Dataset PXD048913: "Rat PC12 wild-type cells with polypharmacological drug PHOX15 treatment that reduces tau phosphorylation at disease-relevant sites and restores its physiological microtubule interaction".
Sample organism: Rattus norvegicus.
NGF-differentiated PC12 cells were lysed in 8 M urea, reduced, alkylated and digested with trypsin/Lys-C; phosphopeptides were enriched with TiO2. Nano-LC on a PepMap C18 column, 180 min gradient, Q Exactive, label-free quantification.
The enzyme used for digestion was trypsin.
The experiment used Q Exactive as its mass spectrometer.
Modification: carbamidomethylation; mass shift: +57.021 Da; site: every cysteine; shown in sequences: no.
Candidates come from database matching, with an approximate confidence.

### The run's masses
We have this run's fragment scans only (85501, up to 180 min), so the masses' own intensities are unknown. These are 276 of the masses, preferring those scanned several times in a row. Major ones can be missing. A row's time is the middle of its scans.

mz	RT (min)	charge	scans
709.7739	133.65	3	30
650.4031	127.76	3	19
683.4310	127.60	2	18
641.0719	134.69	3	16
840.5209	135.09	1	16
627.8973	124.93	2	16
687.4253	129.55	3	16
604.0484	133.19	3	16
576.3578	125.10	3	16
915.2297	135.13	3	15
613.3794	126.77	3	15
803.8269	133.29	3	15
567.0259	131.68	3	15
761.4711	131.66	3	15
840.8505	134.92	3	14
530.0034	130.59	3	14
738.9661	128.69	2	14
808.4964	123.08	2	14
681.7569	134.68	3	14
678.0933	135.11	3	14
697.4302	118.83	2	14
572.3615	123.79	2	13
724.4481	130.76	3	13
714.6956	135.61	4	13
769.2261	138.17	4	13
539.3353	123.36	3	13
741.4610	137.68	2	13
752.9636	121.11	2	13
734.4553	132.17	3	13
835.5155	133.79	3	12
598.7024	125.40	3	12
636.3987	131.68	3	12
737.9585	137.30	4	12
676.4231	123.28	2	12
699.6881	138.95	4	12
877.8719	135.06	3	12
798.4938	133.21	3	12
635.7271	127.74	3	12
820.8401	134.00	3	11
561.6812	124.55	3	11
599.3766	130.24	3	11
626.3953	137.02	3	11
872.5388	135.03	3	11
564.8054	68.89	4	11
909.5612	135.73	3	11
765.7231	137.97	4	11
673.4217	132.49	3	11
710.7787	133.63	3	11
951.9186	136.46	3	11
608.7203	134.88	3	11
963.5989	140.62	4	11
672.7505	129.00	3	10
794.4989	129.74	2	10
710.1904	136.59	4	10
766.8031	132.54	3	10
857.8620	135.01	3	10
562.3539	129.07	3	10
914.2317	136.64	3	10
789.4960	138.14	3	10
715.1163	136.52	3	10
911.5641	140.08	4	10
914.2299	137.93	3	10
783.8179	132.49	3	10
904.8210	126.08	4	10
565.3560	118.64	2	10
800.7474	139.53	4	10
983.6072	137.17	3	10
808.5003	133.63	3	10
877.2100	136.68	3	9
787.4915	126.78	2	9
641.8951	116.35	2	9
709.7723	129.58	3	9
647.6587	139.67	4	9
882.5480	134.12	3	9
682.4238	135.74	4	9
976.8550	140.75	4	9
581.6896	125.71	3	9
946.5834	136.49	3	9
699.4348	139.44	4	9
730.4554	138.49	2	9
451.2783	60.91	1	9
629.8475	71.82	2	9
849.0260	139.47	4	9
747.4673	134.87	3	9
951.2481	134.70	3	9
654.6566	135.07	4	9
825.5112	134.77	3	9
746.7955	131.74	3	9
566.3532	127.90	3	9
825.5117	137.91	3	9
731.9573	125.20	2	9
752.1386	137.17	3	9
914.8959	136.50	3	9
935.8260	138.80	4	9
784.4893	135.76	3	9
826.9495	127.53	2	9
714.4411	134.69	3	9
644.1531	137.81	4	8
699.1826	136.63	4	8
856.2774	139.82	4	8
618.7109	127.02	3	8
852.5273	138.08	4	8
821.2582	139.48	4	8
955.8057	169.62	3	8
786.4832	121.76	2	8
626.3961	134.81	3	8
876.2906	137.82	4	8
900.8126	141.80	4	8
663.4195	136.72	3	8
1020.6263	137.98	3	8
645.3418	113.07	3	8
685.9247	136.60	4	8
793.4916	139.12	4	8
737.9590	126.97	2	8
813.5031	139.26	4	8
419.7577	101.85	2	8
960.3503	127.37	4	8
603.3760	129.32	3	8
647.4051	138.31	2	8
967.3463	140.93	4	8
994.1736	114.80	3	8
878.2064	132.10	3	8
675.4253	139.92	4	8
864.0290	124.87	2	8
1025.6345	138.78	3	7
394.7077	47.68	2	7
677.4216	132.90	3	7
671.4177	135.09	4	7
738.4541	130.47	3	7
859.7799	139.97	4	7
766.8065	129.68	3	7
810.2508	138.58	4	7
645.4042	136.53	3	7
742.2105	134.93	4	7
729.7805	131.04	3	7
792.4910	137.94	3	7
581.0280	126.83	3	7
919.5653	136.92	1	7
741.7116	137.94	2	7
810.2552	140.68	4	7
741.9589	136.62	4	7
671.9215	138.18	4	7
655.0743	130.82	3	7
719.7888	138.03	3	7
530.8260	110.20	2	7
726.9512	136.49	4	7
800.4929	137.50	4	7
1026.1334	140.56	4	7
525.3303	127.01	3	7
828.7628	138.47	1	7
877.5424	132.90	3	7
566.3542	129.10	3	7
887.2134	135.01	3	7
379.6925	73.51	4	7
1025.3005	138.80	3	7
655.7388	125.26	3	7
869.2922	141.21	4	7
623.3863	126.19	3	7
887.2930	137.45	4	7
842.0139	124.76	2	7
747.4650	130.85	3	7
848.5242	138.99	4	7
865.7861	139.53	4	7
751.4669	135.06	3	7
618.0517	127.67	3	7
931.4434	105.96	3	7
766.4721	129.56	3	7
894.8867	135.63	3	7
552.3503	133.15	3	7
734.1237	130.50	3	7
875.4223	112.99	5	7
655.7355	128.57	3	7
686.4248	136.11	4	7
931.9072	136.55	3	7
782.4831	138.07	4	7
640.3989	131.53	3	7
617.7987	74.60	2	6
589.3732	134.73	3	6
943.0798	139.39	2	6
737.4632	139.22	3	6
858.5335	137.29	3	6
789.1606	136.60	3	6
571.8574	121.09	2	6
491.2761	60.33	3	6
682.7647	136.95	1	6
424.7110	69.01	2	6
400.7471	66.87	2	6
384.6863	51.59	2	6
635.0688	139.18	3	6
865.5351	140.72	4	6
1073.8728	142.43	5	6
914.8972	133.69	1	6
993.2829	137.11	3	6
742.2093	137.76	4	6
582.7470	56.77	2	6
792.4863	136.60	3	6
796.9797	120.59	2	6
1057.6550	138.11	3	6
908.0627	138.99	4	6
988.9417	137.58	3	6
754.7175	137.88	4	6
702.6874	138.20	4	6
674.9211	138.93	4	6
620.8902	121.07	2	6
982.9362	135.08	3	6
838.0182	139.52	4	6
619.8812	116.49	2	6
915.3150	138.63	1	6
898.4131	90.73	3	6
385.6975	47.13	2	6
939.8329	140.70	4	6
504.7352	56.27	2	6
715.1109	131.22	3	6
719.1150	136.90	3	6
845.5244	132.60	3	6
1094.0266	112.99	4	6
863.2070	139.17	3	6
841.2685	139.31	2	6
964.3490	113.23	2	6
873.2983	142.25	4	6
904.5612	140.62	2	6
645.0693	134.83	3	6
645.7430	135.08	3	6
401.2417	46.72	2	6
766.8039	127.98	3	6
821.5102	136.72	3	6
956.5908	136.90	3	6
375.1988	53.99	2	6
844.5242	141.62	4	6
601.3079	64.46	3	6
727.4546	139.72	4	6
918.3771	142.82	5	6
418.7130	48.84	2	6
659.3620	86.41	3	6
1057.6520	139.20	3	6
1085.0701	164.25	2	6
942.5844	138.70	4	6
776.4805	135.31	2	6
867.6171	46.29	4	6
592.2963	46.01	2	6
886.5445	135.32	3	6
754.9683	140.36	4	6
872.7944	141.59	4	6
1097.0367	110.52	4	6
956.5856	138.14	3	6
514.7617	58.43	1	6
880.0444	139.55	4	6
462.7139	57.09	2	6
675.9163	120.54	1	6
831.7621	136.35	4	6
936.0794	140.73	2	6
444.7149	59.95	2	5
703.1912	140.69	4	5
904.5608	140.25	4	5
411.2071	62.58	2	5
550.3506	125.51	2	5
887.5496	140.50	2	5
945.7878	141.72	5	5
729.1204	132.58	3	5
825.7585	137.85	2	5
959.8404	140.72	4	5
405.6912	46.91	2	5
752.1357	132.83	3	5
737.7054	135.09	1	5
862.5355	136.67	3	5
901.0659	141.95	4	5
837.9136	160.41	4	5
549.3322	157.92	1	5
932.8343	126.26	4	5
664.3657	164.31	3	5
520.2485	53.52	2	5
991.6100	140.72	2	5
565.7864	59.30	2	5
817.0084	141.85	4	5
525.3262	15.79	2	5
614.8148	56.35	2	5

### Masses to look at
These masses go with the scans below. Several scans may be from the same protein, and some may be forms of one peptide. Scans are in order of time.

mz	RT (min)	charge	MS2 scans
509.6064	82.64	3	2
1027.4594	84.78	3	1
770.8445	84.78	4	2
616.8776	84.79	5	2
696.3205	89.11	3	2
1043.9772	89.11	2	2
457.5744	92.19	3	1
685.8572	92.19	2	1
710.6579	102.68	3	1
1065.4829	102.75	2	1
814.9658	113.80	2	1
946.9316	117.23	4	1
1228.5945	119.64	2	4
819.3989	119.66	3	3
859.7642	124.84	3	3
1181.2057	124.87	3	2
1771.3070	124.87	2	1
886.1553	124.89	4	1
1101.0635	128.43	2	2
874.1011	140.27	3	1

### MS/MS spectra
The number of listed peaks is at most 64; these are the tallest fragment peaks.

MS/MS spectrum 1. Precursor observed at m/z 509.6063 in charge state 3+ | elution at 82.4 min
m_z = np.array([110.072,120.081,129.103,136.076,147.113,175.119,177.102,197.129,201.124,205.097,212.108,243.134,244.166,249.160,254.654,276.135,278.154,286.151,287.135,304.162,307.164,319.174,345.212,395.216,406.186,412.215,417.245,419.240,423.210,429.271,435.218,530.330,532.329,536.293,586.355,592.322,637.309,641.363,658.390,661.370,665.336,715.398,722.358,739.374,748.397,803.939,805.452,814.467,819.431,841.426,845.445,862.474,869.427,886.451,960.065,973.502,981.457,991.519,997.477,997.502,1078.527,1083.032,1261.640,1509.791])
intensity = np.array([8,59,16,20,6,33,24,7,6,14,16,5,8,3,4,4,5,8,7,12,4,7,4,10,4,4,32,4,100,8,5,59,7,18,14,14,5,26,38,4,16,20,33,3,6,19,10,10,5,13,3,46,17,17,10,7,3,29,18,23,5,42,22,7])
Candidate: REHLEGFQLLER
Estimated confidence: 0.99
Annotated peaks: y1 = 175.119; y2 = 304.162; y3 = 417.245; y4 = 530.330; y5 = 658.390; y6 = 805.452; y7 = 862.474; y8 = 991.519; b2 = 286.151; b3 = 423.210; b3++ = 212.108; b4 = 536.293; b5 = 665.336; b6 = 722.358; b7 = 869.427; b7++ = 435.218; b8 = 997.477; y2-NH3 = 287.135; y5-NH3 = 641.363; y7-NH3 = 845.445; y8-H2O = 973.502; b3-NH3 = 406.186; a3 = 395.216; a7 = 841.426; int. GF-CO = 177.102; int. GF = 205.097; int. LE = 243.134; int. FQ = 276.135; imm. H = 110.072; imm. F = 120.081

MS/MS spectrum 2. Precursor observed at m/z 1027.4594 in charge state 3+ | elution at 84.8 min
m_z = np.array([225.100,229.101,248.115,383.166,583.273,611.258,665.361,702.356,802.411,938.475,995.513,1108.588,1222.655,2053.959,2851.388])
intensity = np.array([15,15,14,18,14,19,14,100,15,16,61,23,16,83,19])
Candidate: HASSPMHSPEPDCCHELLGHVPMLADR
Estimated confidence: 0.60
Annotated peaks: y6 = 702.356; y8 = 938.475; y9 = 995.513; y10 = 1108.588; b4 = 383.166; b6 = 611.258; int. PM = 229.101

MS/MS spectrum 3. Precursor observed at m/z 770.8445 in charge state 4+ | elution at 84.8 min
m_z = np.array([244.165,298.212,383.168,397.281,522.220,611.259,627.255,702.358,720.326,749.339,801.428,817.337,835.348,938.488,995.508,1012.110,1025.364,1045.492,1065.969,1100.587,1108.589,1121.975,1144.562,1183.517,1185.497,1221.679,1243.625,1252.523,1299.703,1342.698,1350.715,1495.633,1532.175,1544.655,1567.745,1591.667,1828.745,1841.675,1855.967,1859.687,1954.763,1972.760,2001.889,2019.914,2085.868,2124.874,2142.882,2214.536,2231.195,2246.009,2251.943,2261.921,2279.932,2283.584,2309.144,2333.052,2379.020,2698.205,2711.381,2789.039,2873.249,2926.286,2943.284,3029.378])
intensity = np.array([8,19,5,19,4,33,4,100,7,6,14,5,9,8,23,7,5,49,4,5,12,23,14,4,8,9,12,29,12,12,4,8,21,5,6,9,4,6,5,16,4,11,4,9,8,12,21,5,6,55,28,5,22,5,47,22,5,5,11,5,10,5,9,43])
Candidate: HASSPMHSPEPDCCHELLGHVPMLADR
Estimated confidence: 0.99
Annotated peaks: y6 = 702.358; y7 = 801.428; y8 = 938.488; y9 = 995.508; y10 = 1108.589; y11 = 1221.679; y12 = 1350.715; y17 = 2019.914; y19 = 2246.009; y19+++ = 749.339; y20 = 2333.052; y23 = 2698.205; y26 = 2943.284; b4 = 383.168; b6 = 611.259; b8 = 835.348; b16 = 1859.687; b17 = 1972.760; b18 = 2085.868; b19 = 2142.882; b20 = 2279.932; b21 = 2379.020; y17-H2O = 2001.889; y18-H2O++ = 1065.969; y26-NH3 = 2926.286; b8-H2O = 817.337; b10-H2O++ = 522.220; b16-H2O = 1841.675; b17-H2O = 1954.763; b19-H2O = 2124.874; b20-H2O = 2261.921; a20 = 2251.943
Likely also present: VVVVVPNEEDWKK (2+, m/z 770.92): b3 = 298.212; b4 = 397.281; y8 = 1045.492; y9 = 1144.562; y10 = 1243.625; y11 = 1342.698

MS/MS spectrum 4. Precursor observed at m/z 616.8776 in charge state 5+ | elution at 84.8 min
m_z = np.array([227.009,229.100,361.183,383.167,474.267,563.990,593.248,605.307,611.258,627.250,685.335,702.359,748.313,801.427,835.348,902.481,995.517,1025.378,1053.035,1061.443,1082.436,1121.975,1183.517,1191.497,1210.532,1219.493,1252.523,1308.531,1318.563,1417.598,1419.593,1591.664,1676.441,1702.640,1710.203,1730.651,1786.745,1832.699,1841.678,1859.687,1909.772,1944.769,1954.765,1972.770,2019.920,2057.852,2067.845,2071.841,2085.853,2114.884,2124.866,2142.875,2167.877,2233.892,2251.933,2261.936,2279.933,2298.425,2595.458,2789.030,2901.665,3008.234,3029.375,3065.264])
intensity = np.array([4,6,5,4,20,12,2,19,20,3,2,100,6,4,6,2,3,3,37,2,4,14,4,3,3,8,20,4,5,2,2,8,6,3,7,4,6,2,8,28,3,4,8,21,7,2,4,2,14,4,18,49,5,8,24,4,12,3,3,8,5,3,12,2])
Same neutral mass as scan 3, in a different charge state and at about the same time. Recurring here: that scan's b16, b17, b18, b19, b20, y6, y7 and y17.
Candidate: HASSPMHSPEPDCCHELLGHVPMLADR
Estimated confidence: 0.99
Annotated peaks: y3 = 361.183; y4 = 474.267; y5 = 605.307; y6 = 702.359; y7 = 801.427; y17 = 2019.920; b4 = 383.167; b6 = 611.258; b7 = 748.313; b8 = 835.348; b10 = 1061.443; b15 = 1730.651; b16 = 1859.687; b17 = 1972.770; b18 = 2085.853; b19 = 2142.875; b20 = 2279.933; y6-NH3 = 685.335; b6-H2O = 593.248; b16-H2O = 1841.678; b17-H2O = 1954.765; b18-H2O = 2067.845; b19-H2O = 2124.866; b20-H2O = 2261.936; a15 = 1702.640; a17 = 1944.769; a18 = 2057.852; a19 = 2114.884; a20 = 2251.933; int. PM = 229.100

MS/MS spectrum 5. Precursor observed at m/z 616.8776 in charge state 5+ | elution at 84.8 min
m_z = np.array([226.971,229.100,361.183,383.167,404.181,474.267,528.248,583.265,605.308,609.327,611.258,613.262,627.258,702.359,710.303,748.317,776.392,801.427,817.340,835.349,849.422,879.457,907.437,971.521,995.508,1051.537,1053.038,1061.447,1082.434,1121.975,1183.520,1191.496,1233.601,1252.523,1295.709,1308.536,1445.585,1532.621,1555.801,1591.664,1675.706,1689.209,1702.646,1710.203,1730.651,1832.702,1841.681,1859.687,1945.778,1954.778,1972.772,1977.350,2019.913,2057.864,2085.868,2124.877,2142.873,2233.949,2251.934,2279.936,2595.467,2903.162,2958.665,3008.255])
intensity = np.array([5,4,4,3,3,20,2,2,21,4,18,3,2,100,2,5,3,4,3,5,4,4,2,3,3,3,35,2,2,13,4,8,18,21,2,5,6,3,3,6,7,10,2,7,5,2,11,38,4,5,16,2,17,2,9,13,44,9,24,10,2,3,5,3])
Same precursor as scan 4 and at about the same time. Shared peaks include scan 4's b19, b20, y3, y4, y5, y6, y7 and y17.
Candidate: HASSPMHSPEPDCCHELLGHVPMLADR
Estimated confidence: 0.99
Annotated peaks: y3 = 361.183; y4 = 474.267; y5 = 605.308; y6 = 702.359; y7 = 801.427; y9 = 995.508; y17 = 2019.913; b4 = 383.167; b6 = 611.258; b7 = 748.317; b8 = 835.349; b10 = 1061.447; b15 = 1730.651; b16 = 1859.687; b17 = 1972.772; b18 = 2085.868; b19 = 2142.873; b20 = 2279.936; b8-H2O = 817.340; b16-H2O = 1841.681; b17-H2O = 1954.778; b19-H2O = 2124.877; a6 = 583.265; a15 = 1702.646; a18 = 2057.864; a20 = 2251.934; int. PM = 229.100; int. PMLAD = 528.248

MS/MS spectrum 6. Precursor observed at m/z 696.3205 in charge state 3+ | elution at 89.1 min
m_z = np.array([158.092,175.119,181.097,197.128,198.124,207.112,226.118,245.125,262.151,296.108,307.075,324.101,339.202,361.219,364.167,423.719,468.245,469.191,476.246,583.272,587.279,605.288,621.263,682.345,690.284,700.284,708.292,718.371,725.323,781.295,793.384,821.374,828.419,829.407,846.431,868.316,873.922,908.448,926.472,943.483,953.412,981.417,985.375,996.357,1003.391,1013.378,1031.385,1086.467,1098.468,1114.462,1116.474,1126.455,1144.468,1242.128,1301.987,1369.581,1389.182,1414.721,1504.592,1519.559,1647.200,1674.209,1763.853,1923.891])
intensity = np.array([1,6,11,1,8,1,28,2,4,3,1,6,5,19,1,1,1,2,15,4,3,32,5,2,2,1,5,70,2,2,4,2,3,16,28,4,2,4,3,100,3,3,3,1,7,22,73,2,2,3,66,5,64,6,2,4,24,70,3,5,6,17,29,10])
Candidate: YCGYREDSIPQLEDVSR
Estimated confidence: 0.99
Annotated peaks: y1 = 175.119; y2 = 262.151; y3 = 361.219; y4 = 476.246; y5 = 605.288; y6 = 718.371; y7 = 846.431; y7++ = 423.719; y8 = 943.483; y15 = 1763.853; y16 = 1923.891; b2 = 324.101; b5 = 700.284; b8 = 1031.385; b9 = 1144.468; b10++ = 621.263; b11 = 1369.581; y1-NH3 = 158.092; y2-NH3 = 245.125; y5-H2O = 587.279; y7-H2O = 828.419; y7-NH3 = 829.407; y15-NH3++ = 873.922; b8-H2O = 1013.378; b9-H2O = 1126.455; a2 = 296.108; a8 = 1003.391; a9 = 1116.474; int. PQ-CO = 198.124; int. PQ = 226.118; int. IPQ = 339.202; int. PQLE = 468.245; int. PQLED = 583.272

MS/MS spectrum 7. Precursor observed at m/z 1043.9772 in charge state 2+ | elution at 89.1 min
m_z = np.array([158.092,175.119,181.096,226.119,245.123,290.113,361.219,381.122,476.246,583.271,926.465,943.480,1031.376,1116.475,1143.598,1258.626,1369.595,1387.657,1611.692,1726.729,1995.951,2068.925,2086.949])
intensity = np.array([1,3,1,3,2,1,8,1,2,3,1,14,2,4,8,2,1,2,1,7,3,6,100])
The same neutral mass as scan 6, in a different charge state and at about the same time. The peaks in common include scan 6's b8, b11, y1, y3, y4 and y8.
Candidate: YCGYREDSIPQLEDVSR
Estimated confidence: 0.99
Annotated peaks: y1 = 175.119; y3 = 361.219; y4 = 476.246; y8 = 943.480; y10 = 1143.598; y11 = 1258.626; y12 = 1387.657; b3 = 381.122; b8 = 1031.376; b11 = 1369.595; b13 = 1611.692; b14 = 1726.729; y1-NH3 = 158.092; y2-NH3 = 245.123; y8-NH3 = 926.465; precursor = 2086.949; int. PQLED = 583.271

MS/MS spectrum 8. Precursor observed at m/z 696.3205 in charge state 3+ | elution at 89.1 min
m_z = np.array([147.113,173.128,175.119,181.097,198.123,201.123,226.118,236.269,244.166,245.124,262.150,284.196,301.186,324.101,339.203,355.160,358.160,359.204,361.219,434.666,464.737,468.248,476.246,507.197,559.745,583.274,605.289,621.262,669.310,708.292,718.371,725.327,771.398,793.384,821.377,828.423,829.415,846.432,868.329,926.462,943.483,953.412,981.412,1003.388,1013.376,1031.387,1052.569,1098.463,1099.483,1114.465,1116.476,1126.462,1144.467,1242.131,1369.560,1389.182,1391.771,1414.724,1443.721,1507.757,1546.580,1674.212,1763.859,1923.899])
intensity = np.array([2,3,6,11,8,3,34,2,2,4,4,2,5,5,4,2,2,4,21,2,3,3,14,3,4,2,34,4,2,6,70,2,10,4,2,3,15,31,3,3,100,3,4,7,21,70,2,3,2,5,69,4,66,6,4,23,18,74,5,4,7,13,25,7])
Same precursor as scan 6 and at about the same time. Recurring here: that scan's y3, y4, y5, y6, y7, y8, y15 and y16.
Candidate: YCGYREDSIPQLEDVSR
Estimated confidence: 0.99
Annotated peaks: y1 = 175.119; y2 = 262.150; y3 = 361.219; y4 = 476.246; y5 = 605.289; y6 = 718.371; y7 = 846.432; y8 = 943.483; y15 = 1763.859; y16 = 1923.899; b2 = 324.101; b8 = 1031.387; b9 = 1144.467; b10++ = 621.262; y2-NH3 = 245.124; y7-H2O = 828.423; y8-NH3 = 926.462; b8-H2O = 1013.376; b8-H2O++ = 507.197; b9-H2O = 1126.462; a8 = 1003.388; a9 = 1116.476; int. SI-CO = 173.128; int. PQ-CO = 198.123; int. SI = 201.123; int. PQ = 226.118; int. IPQ = 339.203; int. LED = 358.160; int. PQLE = 468.248; int. PQLED = 583.274

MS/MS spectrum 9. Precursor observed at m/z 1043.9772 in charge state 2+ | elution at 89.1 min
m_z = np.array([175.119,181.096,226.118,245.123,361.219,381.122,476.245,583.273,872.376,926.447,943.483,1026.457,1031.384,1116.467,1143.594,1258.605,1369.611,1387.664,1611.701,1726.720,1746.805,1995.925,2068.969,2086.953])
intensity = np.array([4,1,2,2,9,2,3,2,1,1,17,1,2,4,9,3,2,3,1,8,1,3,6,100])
Same precursor as scan 7 and at about the same time. Shared peaks include scan 7's b14, y1, y3, y4, y8, y10, y11 and y12.
Candidate: YCGYREDSIPQLEDVSR
Estimated confidence: 0.99
Annotated peaks: y1 = 175.119; y3 = 361.219; y4 = 476.245; y8 = 943.483; y10 = 1143.594; y11 = 1258.605; y12 = 1387.664; b3 = 381.122; b8 = 1031.384; b13 = 1611.701; b14 = 1726.720; y2-NH3 = 245.123; y8-NH3 = 926.447; y15-NH3 = 1746.805; precursor = 2086.953; int. PQLED = 583.273

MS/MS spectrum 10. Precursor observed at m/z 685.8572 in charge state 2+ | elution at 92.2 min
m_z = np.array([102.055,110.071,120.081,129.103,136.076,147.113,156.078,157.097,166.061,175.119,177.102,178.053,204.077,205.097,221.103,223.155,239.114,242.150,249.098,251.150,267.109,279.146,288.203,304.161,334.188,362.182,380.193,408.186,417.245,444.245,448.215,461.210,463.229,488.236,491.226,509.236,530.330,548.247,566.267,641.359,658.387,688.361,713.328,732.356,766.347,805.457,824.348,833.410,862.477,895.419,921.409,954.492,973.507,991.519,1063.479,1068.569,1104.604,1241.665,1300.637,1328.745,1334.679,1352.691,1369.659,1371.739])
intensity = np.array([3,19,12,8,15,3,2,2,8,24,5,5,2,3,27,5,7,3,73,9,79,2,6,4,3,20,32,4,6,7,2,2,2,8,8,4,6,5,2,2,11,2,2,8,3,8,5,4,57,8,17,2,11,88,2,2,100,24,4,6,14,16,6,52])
Compared with scan 1, the neutral mass is about 156.10 Da lighter. Recurring here: that scan's y1, y2, y3, y4, y5, y6, y7 and y8. Shifted by that mass: that scan's b3 to 267.109 (b2 here), b4 to 380.193 (b3 here), b5 to 509.236 (b4 here), b7 to 713.328 (b6 here).
Candidate: EHLEGFQLLER
Estimated confidence: 0.99
Annotated peaks: y1 = 175.119; y2 = 304.161; y3 = 417.245; y4 = 530.330; y5 = 658.387; y6 = 805.457; y7 = 862.477; y8 = 991.519; y9 = 1104.604; y10 = 1241.665; b2 = 267.109; b3 = 380.193; b4 = 509.236; b6 = 713.328; y5-NH3 = 641.359; y8-H2O = 973.507; b2-H2O = 249.098; b3-H2O = 362.182; b4-H2O = 491.226; b5-H2O = 548.247; a1 = 102.055; a2 = 239.114; int. GF-CO = 177.102; int. GF = 205.097; int. HL-CO = 223.155; int. QL = 242.150; int. HL = 251.150; imm. H = 110.071; imm. F = 120.081

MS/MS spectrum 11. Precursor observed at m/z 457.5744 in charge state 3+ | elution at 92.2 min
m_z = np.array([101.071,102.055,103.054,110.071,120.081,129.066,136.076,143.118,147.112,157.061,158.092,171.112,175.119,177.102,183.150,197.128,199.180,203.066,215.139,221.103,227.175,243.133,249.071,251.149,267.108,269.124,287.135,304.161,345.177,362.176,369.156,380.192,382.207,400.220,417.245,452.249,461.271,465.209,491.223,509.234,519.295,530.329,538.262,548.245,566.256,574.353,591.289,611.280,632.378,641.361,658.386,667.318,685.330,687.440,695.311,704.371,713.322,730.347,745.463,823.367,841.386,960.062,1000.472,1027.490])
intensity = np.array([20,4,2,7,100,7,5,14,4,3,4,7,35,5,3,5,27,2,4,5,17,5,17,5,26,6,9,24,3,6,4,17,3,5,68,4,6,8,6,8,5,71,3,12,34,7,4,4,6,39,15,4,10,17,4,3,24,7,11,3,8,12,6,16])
The same neutral mass as scan 10, at another charge and at about the same time. The peaks in common include scan 10's b3, b4, b6, y1, y2, y3, y4 and y5.
Candidate: EHLEGFQLLER
Estimated confidence: 0.99
Annotated peaks: y1 = 175.119; y2 = 304.161; y3 = 417.245; y4 = 530.329; y5 = 658.386; b2 = 267.108; b3 = 380.192; b4 = 509.234; b5 = 566.256; b6 = 713.322; b7 = 841.386; y1-NH3 = 158.092; y2-NH3 = 287.135; y3-NH3 = 400.220; y5-NH3 = 641.361; b4-H2O = 491.223; b5-H2O = 548.245; b6-H2O = 695.311; b7-H2O = 823.367; a1 = 102.055; a5 = 538.262; a6 = 685.330; int. LL-CO = 199.180; int. LE-CO = 215.139; int. LL = 227.175; int. LE = 243.133; int. HL = 251.149; imm. Q = 101.071; imm. H = 110.071; imm. F = 120.081

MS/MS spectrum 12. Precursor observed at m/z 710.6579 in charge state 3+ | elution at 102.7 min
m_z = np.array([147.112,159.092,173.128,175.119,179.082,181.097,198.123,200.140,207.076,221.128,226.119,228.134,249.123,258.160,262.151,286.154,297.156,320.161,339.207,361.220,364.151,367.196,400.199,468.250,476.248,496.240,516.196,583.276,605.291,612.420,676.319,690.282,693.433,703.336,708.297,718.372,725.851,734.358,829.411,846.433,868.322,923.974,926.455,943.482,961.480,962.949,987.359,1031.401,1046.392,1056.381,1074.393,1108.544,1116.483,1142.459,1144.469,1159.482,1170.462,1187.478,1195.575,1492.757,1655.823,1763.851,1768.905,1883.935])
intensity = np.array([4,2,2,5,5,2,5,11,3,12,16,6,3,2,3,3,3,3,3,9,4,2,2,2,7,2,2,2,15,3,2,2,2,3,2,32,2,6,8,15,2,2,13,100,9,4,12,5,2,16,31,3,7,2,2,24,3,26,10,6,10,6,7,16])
Against scan 7, this peptide measures about 43.01 Da heavier. Shared peaks include that scan's y1, y3, y4 and y8. Shifted by that mass: that scan's b8 to 1074.393.
Candidate: [Carbamyl]-YCGYREDSIPQLEDVSR
Estimated confidence: 0.90
Annotated peaks: y1 = 175.119; y2 = 262.151; y3 = 361.220; y4 = 476.248; y5 = 605.291; y6 = 718.372; y7 = 846.433; y8 = 943.482; y15 = 1763.851; b1 = 207.076; b7 = 987.359; b8 = 1074.393; b9 = 1187.478; y7-NH3 = 829.411; y8-NH3 = 926.455; b8-H2O = 1056.381; b9-NH3 = 1170.462; a1 = 179.082; a8 = 1046.392; a9 = 1159.482; int. PQ-CO = 198.123; int. PQ = 226.119; int. PQLED = 583.276

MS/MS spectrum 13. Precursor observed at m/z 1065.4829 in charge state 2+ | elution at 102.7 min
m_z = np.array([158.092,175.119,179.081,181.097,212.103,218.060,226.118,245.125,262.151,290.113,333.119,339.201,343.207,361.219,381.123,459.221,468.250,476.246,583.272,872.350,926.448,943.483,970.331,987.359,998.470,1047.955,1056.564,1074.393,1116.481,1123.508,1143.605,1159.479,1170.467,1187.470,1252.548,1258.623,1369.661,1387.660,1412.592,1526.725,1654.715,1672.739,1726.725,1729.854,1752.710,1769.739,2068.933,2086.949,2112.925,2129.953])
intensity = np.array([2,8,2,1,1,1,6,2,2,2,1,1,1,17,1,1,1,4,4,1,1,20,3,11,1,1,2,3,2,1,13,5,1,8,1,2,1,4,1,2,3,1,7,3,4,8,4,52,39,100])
The same neutral mass as scan 12, in a different charge state and at about the same time. Shared peaks include that scan's b7, b8, b9, y1, y2, y3, y4 and y8.
Candidate: [Carbamyl]-YCGYREDSIPQLEDVSR
Estimated confidence: 0.70
Annotated peaks: y1 = 175.119; y2 = 262.151; y3 = 361.219; y4 = 476.246; y8 = 943.483; y9 = 1056.564; y10 = 1143.605; y11 = 1258.623; y12 = 1387.660; b7 = 987.359; b8 = 1074.393; b9 = 1187.470; b11 = 1412.592; b13 = 1654.715; b14 = 1769.739; y1-NH3 = 158.092; y2-NH3 = 245.125; y3-H2O = 343.207; y4-NH3 = 459.221; y8-NH3 = 926.448; y12-H2O = 1369.661; y13-NH3 = 1526.725; b7-NH3 = 970.331; b14-NH3 = 1752.710; a1 = 179.081; a9 = 1159.479; precursor = 2129.953; int. IPQ = 339.201; int. CGY = 381.123; int. PQLED = 583.272

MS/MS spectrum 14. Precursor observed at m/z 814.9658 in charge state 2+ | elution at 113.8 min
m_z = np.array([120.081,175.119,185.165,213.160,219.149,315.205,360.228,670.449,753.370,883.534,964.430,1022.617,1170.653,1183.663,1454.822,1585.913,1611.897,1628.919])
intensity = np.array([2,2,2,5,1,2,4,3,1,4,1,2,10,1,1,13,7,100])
Candidate: [Carbamyl]-TGFQLRPVAGLLSAR
Estimated confidence: 0.30
Annotated peaks: y1 = 175.119; y9 = 883.534; b11 = 1183.663; b14 = 1454.822; y10-NH3 = 1022.617; precursor = 1628.919; imm. F = 120.081

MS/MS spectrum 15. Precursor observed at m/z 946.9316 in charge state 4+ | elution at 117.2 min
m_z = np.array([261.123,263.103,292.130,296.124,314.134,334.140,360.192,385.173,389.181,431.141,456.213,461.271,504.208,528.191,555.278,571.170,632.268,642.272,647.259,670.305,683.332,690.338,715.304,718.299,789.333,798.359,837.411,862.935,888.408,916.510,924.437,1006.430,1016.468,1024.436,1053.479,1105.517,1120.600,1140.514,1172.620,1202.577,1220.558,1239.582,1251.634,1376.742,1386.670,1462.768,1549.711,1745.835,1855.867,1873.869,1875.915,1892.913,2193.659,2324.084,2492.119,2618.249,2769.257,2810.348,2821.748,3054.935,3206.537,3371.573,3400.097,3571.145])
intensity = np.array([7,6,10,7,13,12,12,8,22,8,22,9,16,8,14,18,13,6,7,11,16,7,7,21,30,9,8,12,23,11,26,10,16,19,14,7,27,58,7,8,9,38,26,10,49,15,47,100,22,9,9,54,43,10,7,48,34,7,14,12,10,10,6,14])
Candidate: AFDPDTAAVQPYQDQTYQPVYFVSESFNDAKDK
Estimated confidence: 0.90
Annotated peaks: y4 = 461.271; y6 = 690.338; y7 = 837.411; y8 = 924.437; y9 = 1053.479; y10 = 1140.514; y11 = 1239.582; y12 = 1386.670; y13 = 1549.711; y15 = 1745.835; y16 = 1873.869; y23 = 2769.257; b3 = 334.140; b6 = 647.259; b7 = 718.299; b8 = 789.333; b9 = 888.408; b10 = 1016.468; y16-H2O = 1855.867; y21-NH3 = 2492.119; int. PY = 261.123; int. FD = 263.103; int. YQ = 292.130; int. PDT-H2O = 296.124; int. PDT = 314.134; int. PVY = 360.192; int. PDTA = 385.173; int. QPY = 389.181; int. PYQD = 504.208; int. PDTAAV = 555.278; int. PYQDQ = 632.268
Likely also present: ADEDPIMGFHQMFLLK (2+, m/z 946.45): b4 = 431.141; b5 = 528.191; y7 = 916.510; y9 = 1120.600; y10 = 1251.634

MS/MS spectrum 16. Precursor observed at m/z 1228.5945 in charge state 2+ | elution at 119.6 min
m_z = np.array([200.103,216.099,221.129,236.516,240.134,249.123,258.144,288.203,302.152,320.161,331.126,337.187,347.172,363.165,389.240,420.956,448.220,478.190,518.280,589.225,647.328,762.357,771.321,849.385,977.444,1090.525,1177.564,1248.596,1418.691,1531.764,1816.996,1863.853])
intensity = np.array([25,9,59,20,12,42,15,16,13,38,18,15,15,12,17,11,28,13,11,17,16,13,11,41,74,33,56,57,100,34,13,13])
Candidate: TFAQFSQDIGLASLGASDEEIEK
Estimated confidence: 0.99
Annotated peaks: y3 = 389.240; y4 = 518.280; y5 = 647.328; y6 = 762.357; y7 = 849.385; y9 = 977.444; y10 = 1090.525; y11 = 1177.564; y12 = 1248.596; y14 = 1418.691; y15 = 1531.764; b2 = 249.123; b3 = 320.161; b4 = 448.220; y2-H2O = 258.144; b3-H2O = 302.152; a2 = 221.129; int. AQ = 200.103; int. SQ = 216.099; int. SQD = 331.126; int. FAQ = 347.172; int. QFS = 363.165

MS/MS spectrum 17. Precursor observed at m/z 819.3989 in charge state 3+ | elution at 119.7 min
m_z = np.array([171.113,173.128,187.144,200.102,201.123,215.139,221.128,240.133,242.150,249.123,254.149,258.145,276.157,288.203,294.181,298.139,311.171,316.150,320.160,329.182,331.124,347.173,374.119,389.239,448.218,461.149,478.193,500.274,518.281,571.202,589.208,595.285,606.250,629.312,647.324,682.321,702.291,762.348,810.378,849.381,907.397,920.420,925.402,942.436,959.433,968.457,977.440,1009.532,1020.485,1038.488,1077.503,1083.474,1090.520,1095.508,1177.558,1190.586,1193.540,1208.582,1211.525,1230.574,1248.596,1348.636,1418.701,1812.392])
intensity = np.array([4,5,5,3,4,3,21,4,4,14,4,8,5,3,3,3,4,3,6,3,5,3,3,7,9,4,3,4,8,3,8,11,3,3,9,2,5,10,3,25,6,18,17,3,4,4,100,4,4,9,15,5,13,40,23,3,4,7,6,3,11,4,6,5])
The same neutral mass as scan 16, at another charge and at about the same time. Shared peaks include that scan's y5, y6, y7, y9, y10, y11, y12 and y14.
Candidate: TFAQFSQDIGLASLGASDEEIEK
Estimated confidence: 0.99
Annotated peaks: y2 = 276.157; y3 = 389.239; y4 = 518.281; y5 = 647.324; y6 = 762.348; y7 = 849.381; y8 = 920.420; y9 = 977.440; y10 = 1090.520; y11 = 1177.558; y12 = 1248.596; y14 = 1418.701; b2 = 249.123; b3 = 320.160; b4 = 448.218; b5 = 595.285; b6 = 682.321; b7 = 810.378; b8 = 925.402; b9 = 1038.488; b10 = 1095.508; b11 = 1208.582; y2-H2O = 258.145; y4-H2O = 500.274; y5-H2O = 629.312; y9-H2O = 959.433; y12-H2O = 1230.574; b8-H2O = 907.397; b9-H2O = 1020.485; b10-H2O = 1077.503; b11-H2O = 1190.586; a2 = 221.128; int. IG = 171.113; int. SL-CO = 173.128; int. AQ = 200.102; int. SL = 201.123; int. GLA = 242.150; int. GLAS = 329.182; int. SQD = 331.124; int. FAQ = 347.173; int. DEE = 374.119; int. SDEE = 461.149; int. FSQD = 478.193

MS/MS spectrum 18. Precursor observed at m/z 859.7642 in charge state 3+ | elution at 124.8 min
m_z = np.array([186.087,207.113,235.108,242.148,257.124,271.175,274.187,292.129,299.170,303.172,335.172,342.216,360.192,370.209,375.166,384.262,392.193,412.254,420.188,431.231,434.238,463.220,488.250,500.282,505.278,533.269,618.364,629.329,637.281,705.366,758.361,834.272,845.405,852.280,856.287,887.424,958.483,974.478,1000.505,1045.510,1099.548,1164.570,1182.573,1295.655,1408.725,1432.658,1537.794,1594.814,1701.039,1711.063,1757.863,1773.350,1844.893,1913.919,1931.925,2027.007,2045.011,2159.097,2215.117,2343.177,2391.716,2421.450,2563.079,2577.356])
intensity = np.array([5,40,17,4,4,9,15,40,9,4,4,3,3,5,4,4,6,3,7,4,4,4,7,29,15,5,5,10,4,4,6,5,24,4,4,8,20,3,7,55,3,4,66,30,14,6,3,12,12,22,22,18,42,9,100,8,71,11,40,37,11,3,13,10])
Candidate: AYGAGLLSSYGELLHSLSEEPEVR
Estimated confidence: 0.99
Annotated peaks: y2 = 274.187; y4 = 500.282; y5 = 629.329; y6 = 758.361; y7 = 845.405; y8 = 958.483; y9 = 1045.510; y10 = 1182.573; y11 = 1295.655; y12 = 1408.725; y13 = 1537.794; y14 = 1594.814; y15 = 1757.863; y16 = 1844.893; y17 = 1931.925; y18 = 2045.011; y20 = 2215.117; y22 = 2343.177; b2 = 235.108; b3 = 292.129; b5 = 420.188; b6 = 533.269; y10-H2O = 1164.570; y17-H2O = 1913.919; y18-H2O = 2027.007; y20-NH3++ = 1099.548; a2 = 207.113; a5 = 392.193; a6 = 505.278; int. GAG = 186.087; int. AGL = 242.148; int. GAGL = 299.170; int. YGEL = 463.220

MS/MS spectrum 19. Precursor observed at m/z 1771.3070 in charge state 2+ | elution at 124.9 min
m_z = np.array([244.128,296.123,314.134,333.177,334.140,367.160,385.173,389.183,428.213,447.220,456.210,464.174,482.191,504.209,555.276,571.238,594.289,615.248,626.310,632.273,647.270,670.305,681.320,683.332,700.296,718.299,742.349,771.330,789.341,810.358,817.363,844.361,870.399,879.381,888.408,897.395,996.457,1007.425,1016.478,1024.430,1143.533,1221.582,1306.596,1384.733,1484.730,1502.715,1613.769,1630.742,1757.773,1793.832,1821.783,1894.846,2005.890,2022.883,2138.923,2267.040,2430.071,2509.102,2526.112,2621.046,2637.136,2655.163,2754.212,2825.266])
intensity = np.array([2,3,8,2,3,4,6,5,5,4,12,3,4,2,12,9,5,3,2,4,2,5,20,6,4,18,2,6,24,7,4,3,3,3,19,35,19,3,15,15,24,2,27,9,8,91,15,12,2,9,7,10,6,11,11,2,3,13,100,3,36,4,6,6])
Relative to scan 15, the neutral mass is about 243.10 Da lighter. The peaks in common include scan 15's b3, b6, b7, b8 and b9. Moved by the same mass: that scan's y13 to 1306.596 (y11 here), y15 to 1502.715 (y13 here).
Candidate: AFDPDTAAVQPYQDQTYQPVYFVSESFNDAK
Estimated confidence: 0.99
Annotated peaks: y3 = 333.177; y4 = 447.220; y5 = 594.289; y6 = 681.320; y7 = 810.358; y8 = 897.395; y9 = 996.457; y10 = 1143.533; y11 = 1306.596; y13 = 1502.715; y15 = 1793.832; b3 = 334.140; b6 = 647.270; b7 = 718.299; b8 = 789.341; b9 = 888.408; y8-H2O = 879.381; y21-NH3 = 2509.102; b7-H2O = 700.296; b8-H2O = 771.330; b9-H2O = 870.399; b18-NH3 = 2022.883; int. TAA = 244.128; int. PDT-H2O = 296.123; int. PDT = 314.134; int. PDTA = 385.173; int. QPY = 389.183; int. PDTAA = 456.210; int. SFND = 464.174; int. PYQD = 504.209; int. PDTAAV = 555.276

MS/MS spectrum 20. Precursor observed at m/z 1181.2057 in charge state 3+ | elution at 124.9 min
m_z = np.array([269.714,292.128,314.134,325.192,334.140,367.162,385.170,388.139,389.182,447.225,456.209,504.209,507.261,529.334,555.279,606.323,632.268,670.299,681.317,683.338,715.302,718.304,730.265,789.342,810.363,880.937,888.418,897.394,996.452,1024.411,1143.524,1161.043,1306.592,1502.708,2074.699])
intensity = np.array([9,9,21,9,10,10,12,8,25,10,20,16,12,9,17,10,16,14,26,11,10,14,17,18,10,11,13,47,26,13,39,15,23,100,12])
The same neutral mass as scan 19, in a different charge state and at about the same time. Shared peaks include scan 19's y4, y6, y7, y8, y9, y10, y11 and y13.
Candidate: AFDPDTAAVQPYQDQTYQPVYFVSESFNDAK
Estimated confidence: 0.90
Annotated peaks: y4 = 447.225; y6 = 681.317; y7 = 810.363; y8 = 897.394; y9 = 996.452; y10 = 1143.524; y11 = 1306.592; y13 = 1502.708; b3 = 334.140; b7 = 718.304; b8 = 789.342; b9 = 888.418; int. YQ = 292.128; int. PDT = 314.134; int. PDTA = 385.170; int. QPY = 389.182; int. PDTAA = 456.209; int. PYQD = 504.209; int. PVYF = 507.261; int. PDTAAV = 555.279; int. PYQDQ = 632.268

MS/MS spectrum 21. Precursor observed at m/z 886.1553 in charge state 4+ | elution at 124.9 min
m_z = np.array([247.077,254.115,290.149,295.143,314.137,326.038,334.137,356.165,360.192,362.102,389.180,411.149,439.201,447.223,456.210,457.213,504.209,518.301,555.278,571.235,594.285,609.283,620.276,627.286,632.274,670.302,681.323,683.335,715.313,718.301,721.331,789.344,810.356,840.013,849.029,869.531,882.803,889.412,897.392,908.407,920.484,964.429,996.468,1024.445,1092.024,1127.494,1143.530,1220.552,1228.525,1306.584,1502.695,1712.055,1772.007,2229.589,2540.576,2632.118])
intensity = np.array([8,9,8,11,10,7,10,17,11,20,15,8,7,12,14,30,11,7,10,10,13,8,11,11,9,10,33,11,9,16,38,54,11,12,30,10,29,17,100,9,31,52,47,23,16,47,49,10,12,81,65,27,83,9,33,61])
The same neutral mass as scan 20, at another charge and at about the same time. Shared peaks include that scan's y4, y6, y7, y8, y9, y10, y11 and y13.
Candidate: AFDPDTAAVQPYQDQTYQPVYFVSESFNDAK
Estimated confidence: 0.90
Annotated peaks: y4 = 447.223; y5 = 594.285; y6 = 681.323; y7 = 810.356; y8 = 897.392; y9 = 996.468; y10 = 1143.530; y11 = 1306.584; y13 = 1502.695; b3 = 334.137; b7 = 718.301; b8 = 789.344; int. PVY = 360.192; int. QPY = 389.180; int. PDTAA = 456.210; int. PYQD = 504.209; int. PDTAAV = 555.278

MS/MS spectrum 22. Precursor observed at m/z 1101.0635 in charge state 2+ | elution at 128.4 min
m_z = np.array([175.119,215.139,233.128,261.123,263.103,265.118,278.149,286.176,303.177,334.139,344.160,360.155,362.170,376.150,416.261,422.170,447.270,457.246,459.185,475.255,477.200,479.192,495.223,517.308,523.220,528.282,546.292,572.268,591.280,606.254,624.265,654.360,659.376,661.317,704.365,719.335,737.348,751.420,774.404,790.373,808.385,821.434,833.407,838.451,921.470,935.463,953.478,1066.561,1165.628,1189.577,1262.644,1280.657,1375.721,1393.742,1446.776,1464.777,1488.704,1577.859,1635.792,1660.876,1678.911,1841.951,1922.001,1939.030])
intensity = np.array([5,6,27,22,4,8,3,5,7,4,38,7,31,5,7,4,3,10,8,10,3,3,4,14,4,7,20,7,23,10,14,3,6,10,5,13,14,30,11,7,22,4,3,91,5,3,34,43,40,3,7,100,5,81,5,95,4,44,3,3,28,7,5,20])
Candidate: FDPYTLAIDVLDSPHTIQR
Estimated confidence: 0.99
Annotated peaks: y1 = 175.119; y2 = 303.177; y3 = 416.261; y4 = 517.308; y6 = 751.420; y7 = 838.451; y8 = 953.478; y9 = 1066.561; y10 = 1165.628; y11 = 1280.657; y12 = 1393.742; y13 = 1464.777; y14 = 1577.859; y15 = 1678.911; y17 = 1939.030; b2 = 263.103; b3 = 360.155; b4 = 523.220; b5 = 624.265; b6 = 737.348; b7 = 808.385; b8 = 921.470; y8-H2O = 935.463; y11-H2O = 1262.644; y12-H2O = 1375.721; y13-H2O = 1446.776; y17-NH3 = 1922.001; b5-H2O = 606.254; b6-H2O = 719.335; b7-H2O = 790.373; a4 = 495.223; int. TL = 215.139; int. PY-CO = 233.128; int. PY = 261.123; int. YT = 265.118; int. TLA = 286.176; int. PYT-H2O = 344.160; int. PYT = 362.170; int. DPY = 376.150; int. PYTL = 475.255; int. DPYT = 477.200; int. PYTLA = 546.292; int. PYTLAI = 659.376
Likely also present: EYFGAFGEIENIELPMDTK (2+, m/z 1102.02): y5 = 591.280; y6 = 704.365; y7 = 833.407; y10 = 1189.577; y14 = 1635.792

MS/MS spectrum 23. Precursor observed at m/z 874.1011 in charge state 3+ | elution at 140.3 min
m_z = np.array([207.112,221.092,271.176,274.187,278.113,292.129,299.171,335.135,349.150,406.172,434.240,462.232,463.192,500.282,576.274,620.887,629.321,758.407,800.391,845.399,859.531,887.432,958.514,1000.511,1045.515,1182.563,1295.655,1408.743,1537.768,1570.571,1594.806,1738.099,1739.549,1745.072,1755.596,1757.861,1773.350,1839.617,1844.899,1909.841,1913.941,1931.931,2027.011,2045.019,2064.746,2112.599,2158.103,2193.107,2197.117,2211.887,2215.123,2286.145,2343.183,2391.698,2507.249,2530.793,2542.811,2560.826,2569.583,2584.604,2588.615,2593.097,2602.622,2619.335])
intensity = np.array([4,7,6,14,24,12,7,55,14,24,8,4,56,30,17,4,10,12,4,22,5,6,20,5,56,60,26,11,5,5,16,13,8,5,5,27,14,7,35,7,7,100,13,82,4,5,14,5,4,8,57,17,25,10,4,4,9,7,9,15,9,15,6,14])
Relative to scan 18, the neutral mass is about 43.01 Da heavier. The peaks in common include scan 18's y12, y14, y15, y16, y17, y18, y20 and y22. Moved by the same mass: scan 18's b2 to 278.113, b3 to 335.135, b5 to 463.192, b6 to 576.274.
Candidate: [Carbamyl]-AYGAGLLSSYGELLHSLSEEPEVR
Estimated confidence: 0.90
Annotated peaks: y2 = 274.187; y4 = 500.282; y5 = 629.321; y7 = 845.399; y9 = 1045.515; y10 = 1182.563; y11 = 1295.655; y12 = 1408.743; y14 = 1594.806; y15 = 1757.861; y16 = 1844.899; y17 = 1931.931; y18 = 2045.019; y19 = 2158.103; y20 = 2215.123; y21 = 2286.145; y22 = 2343.183; b2 = 278.113; b3 = 335.135; b4 = 406.172; b5 = 463.192; b6 = 576.274; y18-H2O = 2027.011; y20-H2O = 2197.117; int. YG = 221.092; int. YGA = 292.129; int. GAGL = 299.171; int. YGAG = 349.150

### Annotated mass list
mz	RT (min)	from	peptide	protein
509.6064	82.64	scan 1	REHLEGFQLLER	Th
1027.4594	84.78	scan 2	HASSPMHSPEPDCCHELLGHVPMLADR (uncertain)	Th, if the peptide is right
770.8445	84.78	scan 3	HASSPMHSPEPDCCHELLGHVPMLADR	Th
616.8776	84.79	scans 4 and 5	HASSPMHSPEPDCCHELLGHVPMLADR	Th
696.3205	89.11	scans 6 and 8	YCGYREDSIPQLEDVSR	Th
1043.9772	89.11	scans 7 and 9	YCGYREDSIPQLEDVSR	Th
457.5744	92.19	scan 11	EHLEGFQLLER	Th
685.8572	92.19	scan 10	EHLEGFQLLER	Th
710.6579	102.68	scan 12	[Carbamyl]-YCGYREDSIPQLEDVSR	Th
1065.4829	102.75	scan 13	[Carbamyl]-YCGYREDSIPQLEDVSR (uncertain)	Th, if the peptide is right
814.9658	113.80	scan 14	[Carbamyl]-TGFQLRPVAGLLSAR (only a guess)	Th, if the peptide is right
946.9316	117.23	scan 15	AFDPDTAAVQPYQDQTYQPVYFVSESFNDAKDK	Th
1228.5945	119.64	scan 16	TFAQFSQDIGLASLGASDEEIEK	Th
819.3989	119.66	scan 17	TFAQFSQDIGLASLGASDEEIEK	Th
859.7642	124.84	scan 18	AYGAGLLSSYGELLHSLSEEPEVR	Th
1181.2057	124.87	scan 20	AFDPDTAAVQPYQDQTYQPVYFVSESFNDAK	Th
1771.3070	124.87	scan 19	AFDPDTAAVQPYQDQTYQPVYFVSESFNDAK	Th
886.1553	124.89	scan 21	AFDPDTAAVQPYQDQTYQPVYFVSESFNDAK	Th
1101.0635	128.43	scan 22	FDPYTLAIDVLDSPHTIQR	Th
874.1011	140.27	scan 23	[Carbamyl]-AYGAGLLSSYGELLHSLSEEPEVR	Th

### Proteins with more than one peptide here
- Scans 1, 3, 4, 5, 6, 7, 8, 9, 10, 11, 12, 15, 16, 17, 18, 19, 20, 21, 22 and 23: 9 peptides of Tyrosine 3-monooxygenase (Th, P04177). These scans cover residues 250-278, 317-366, 388-444 and 460-478 of its 498 residues. Scans 2, 13 and 14 may belong here too.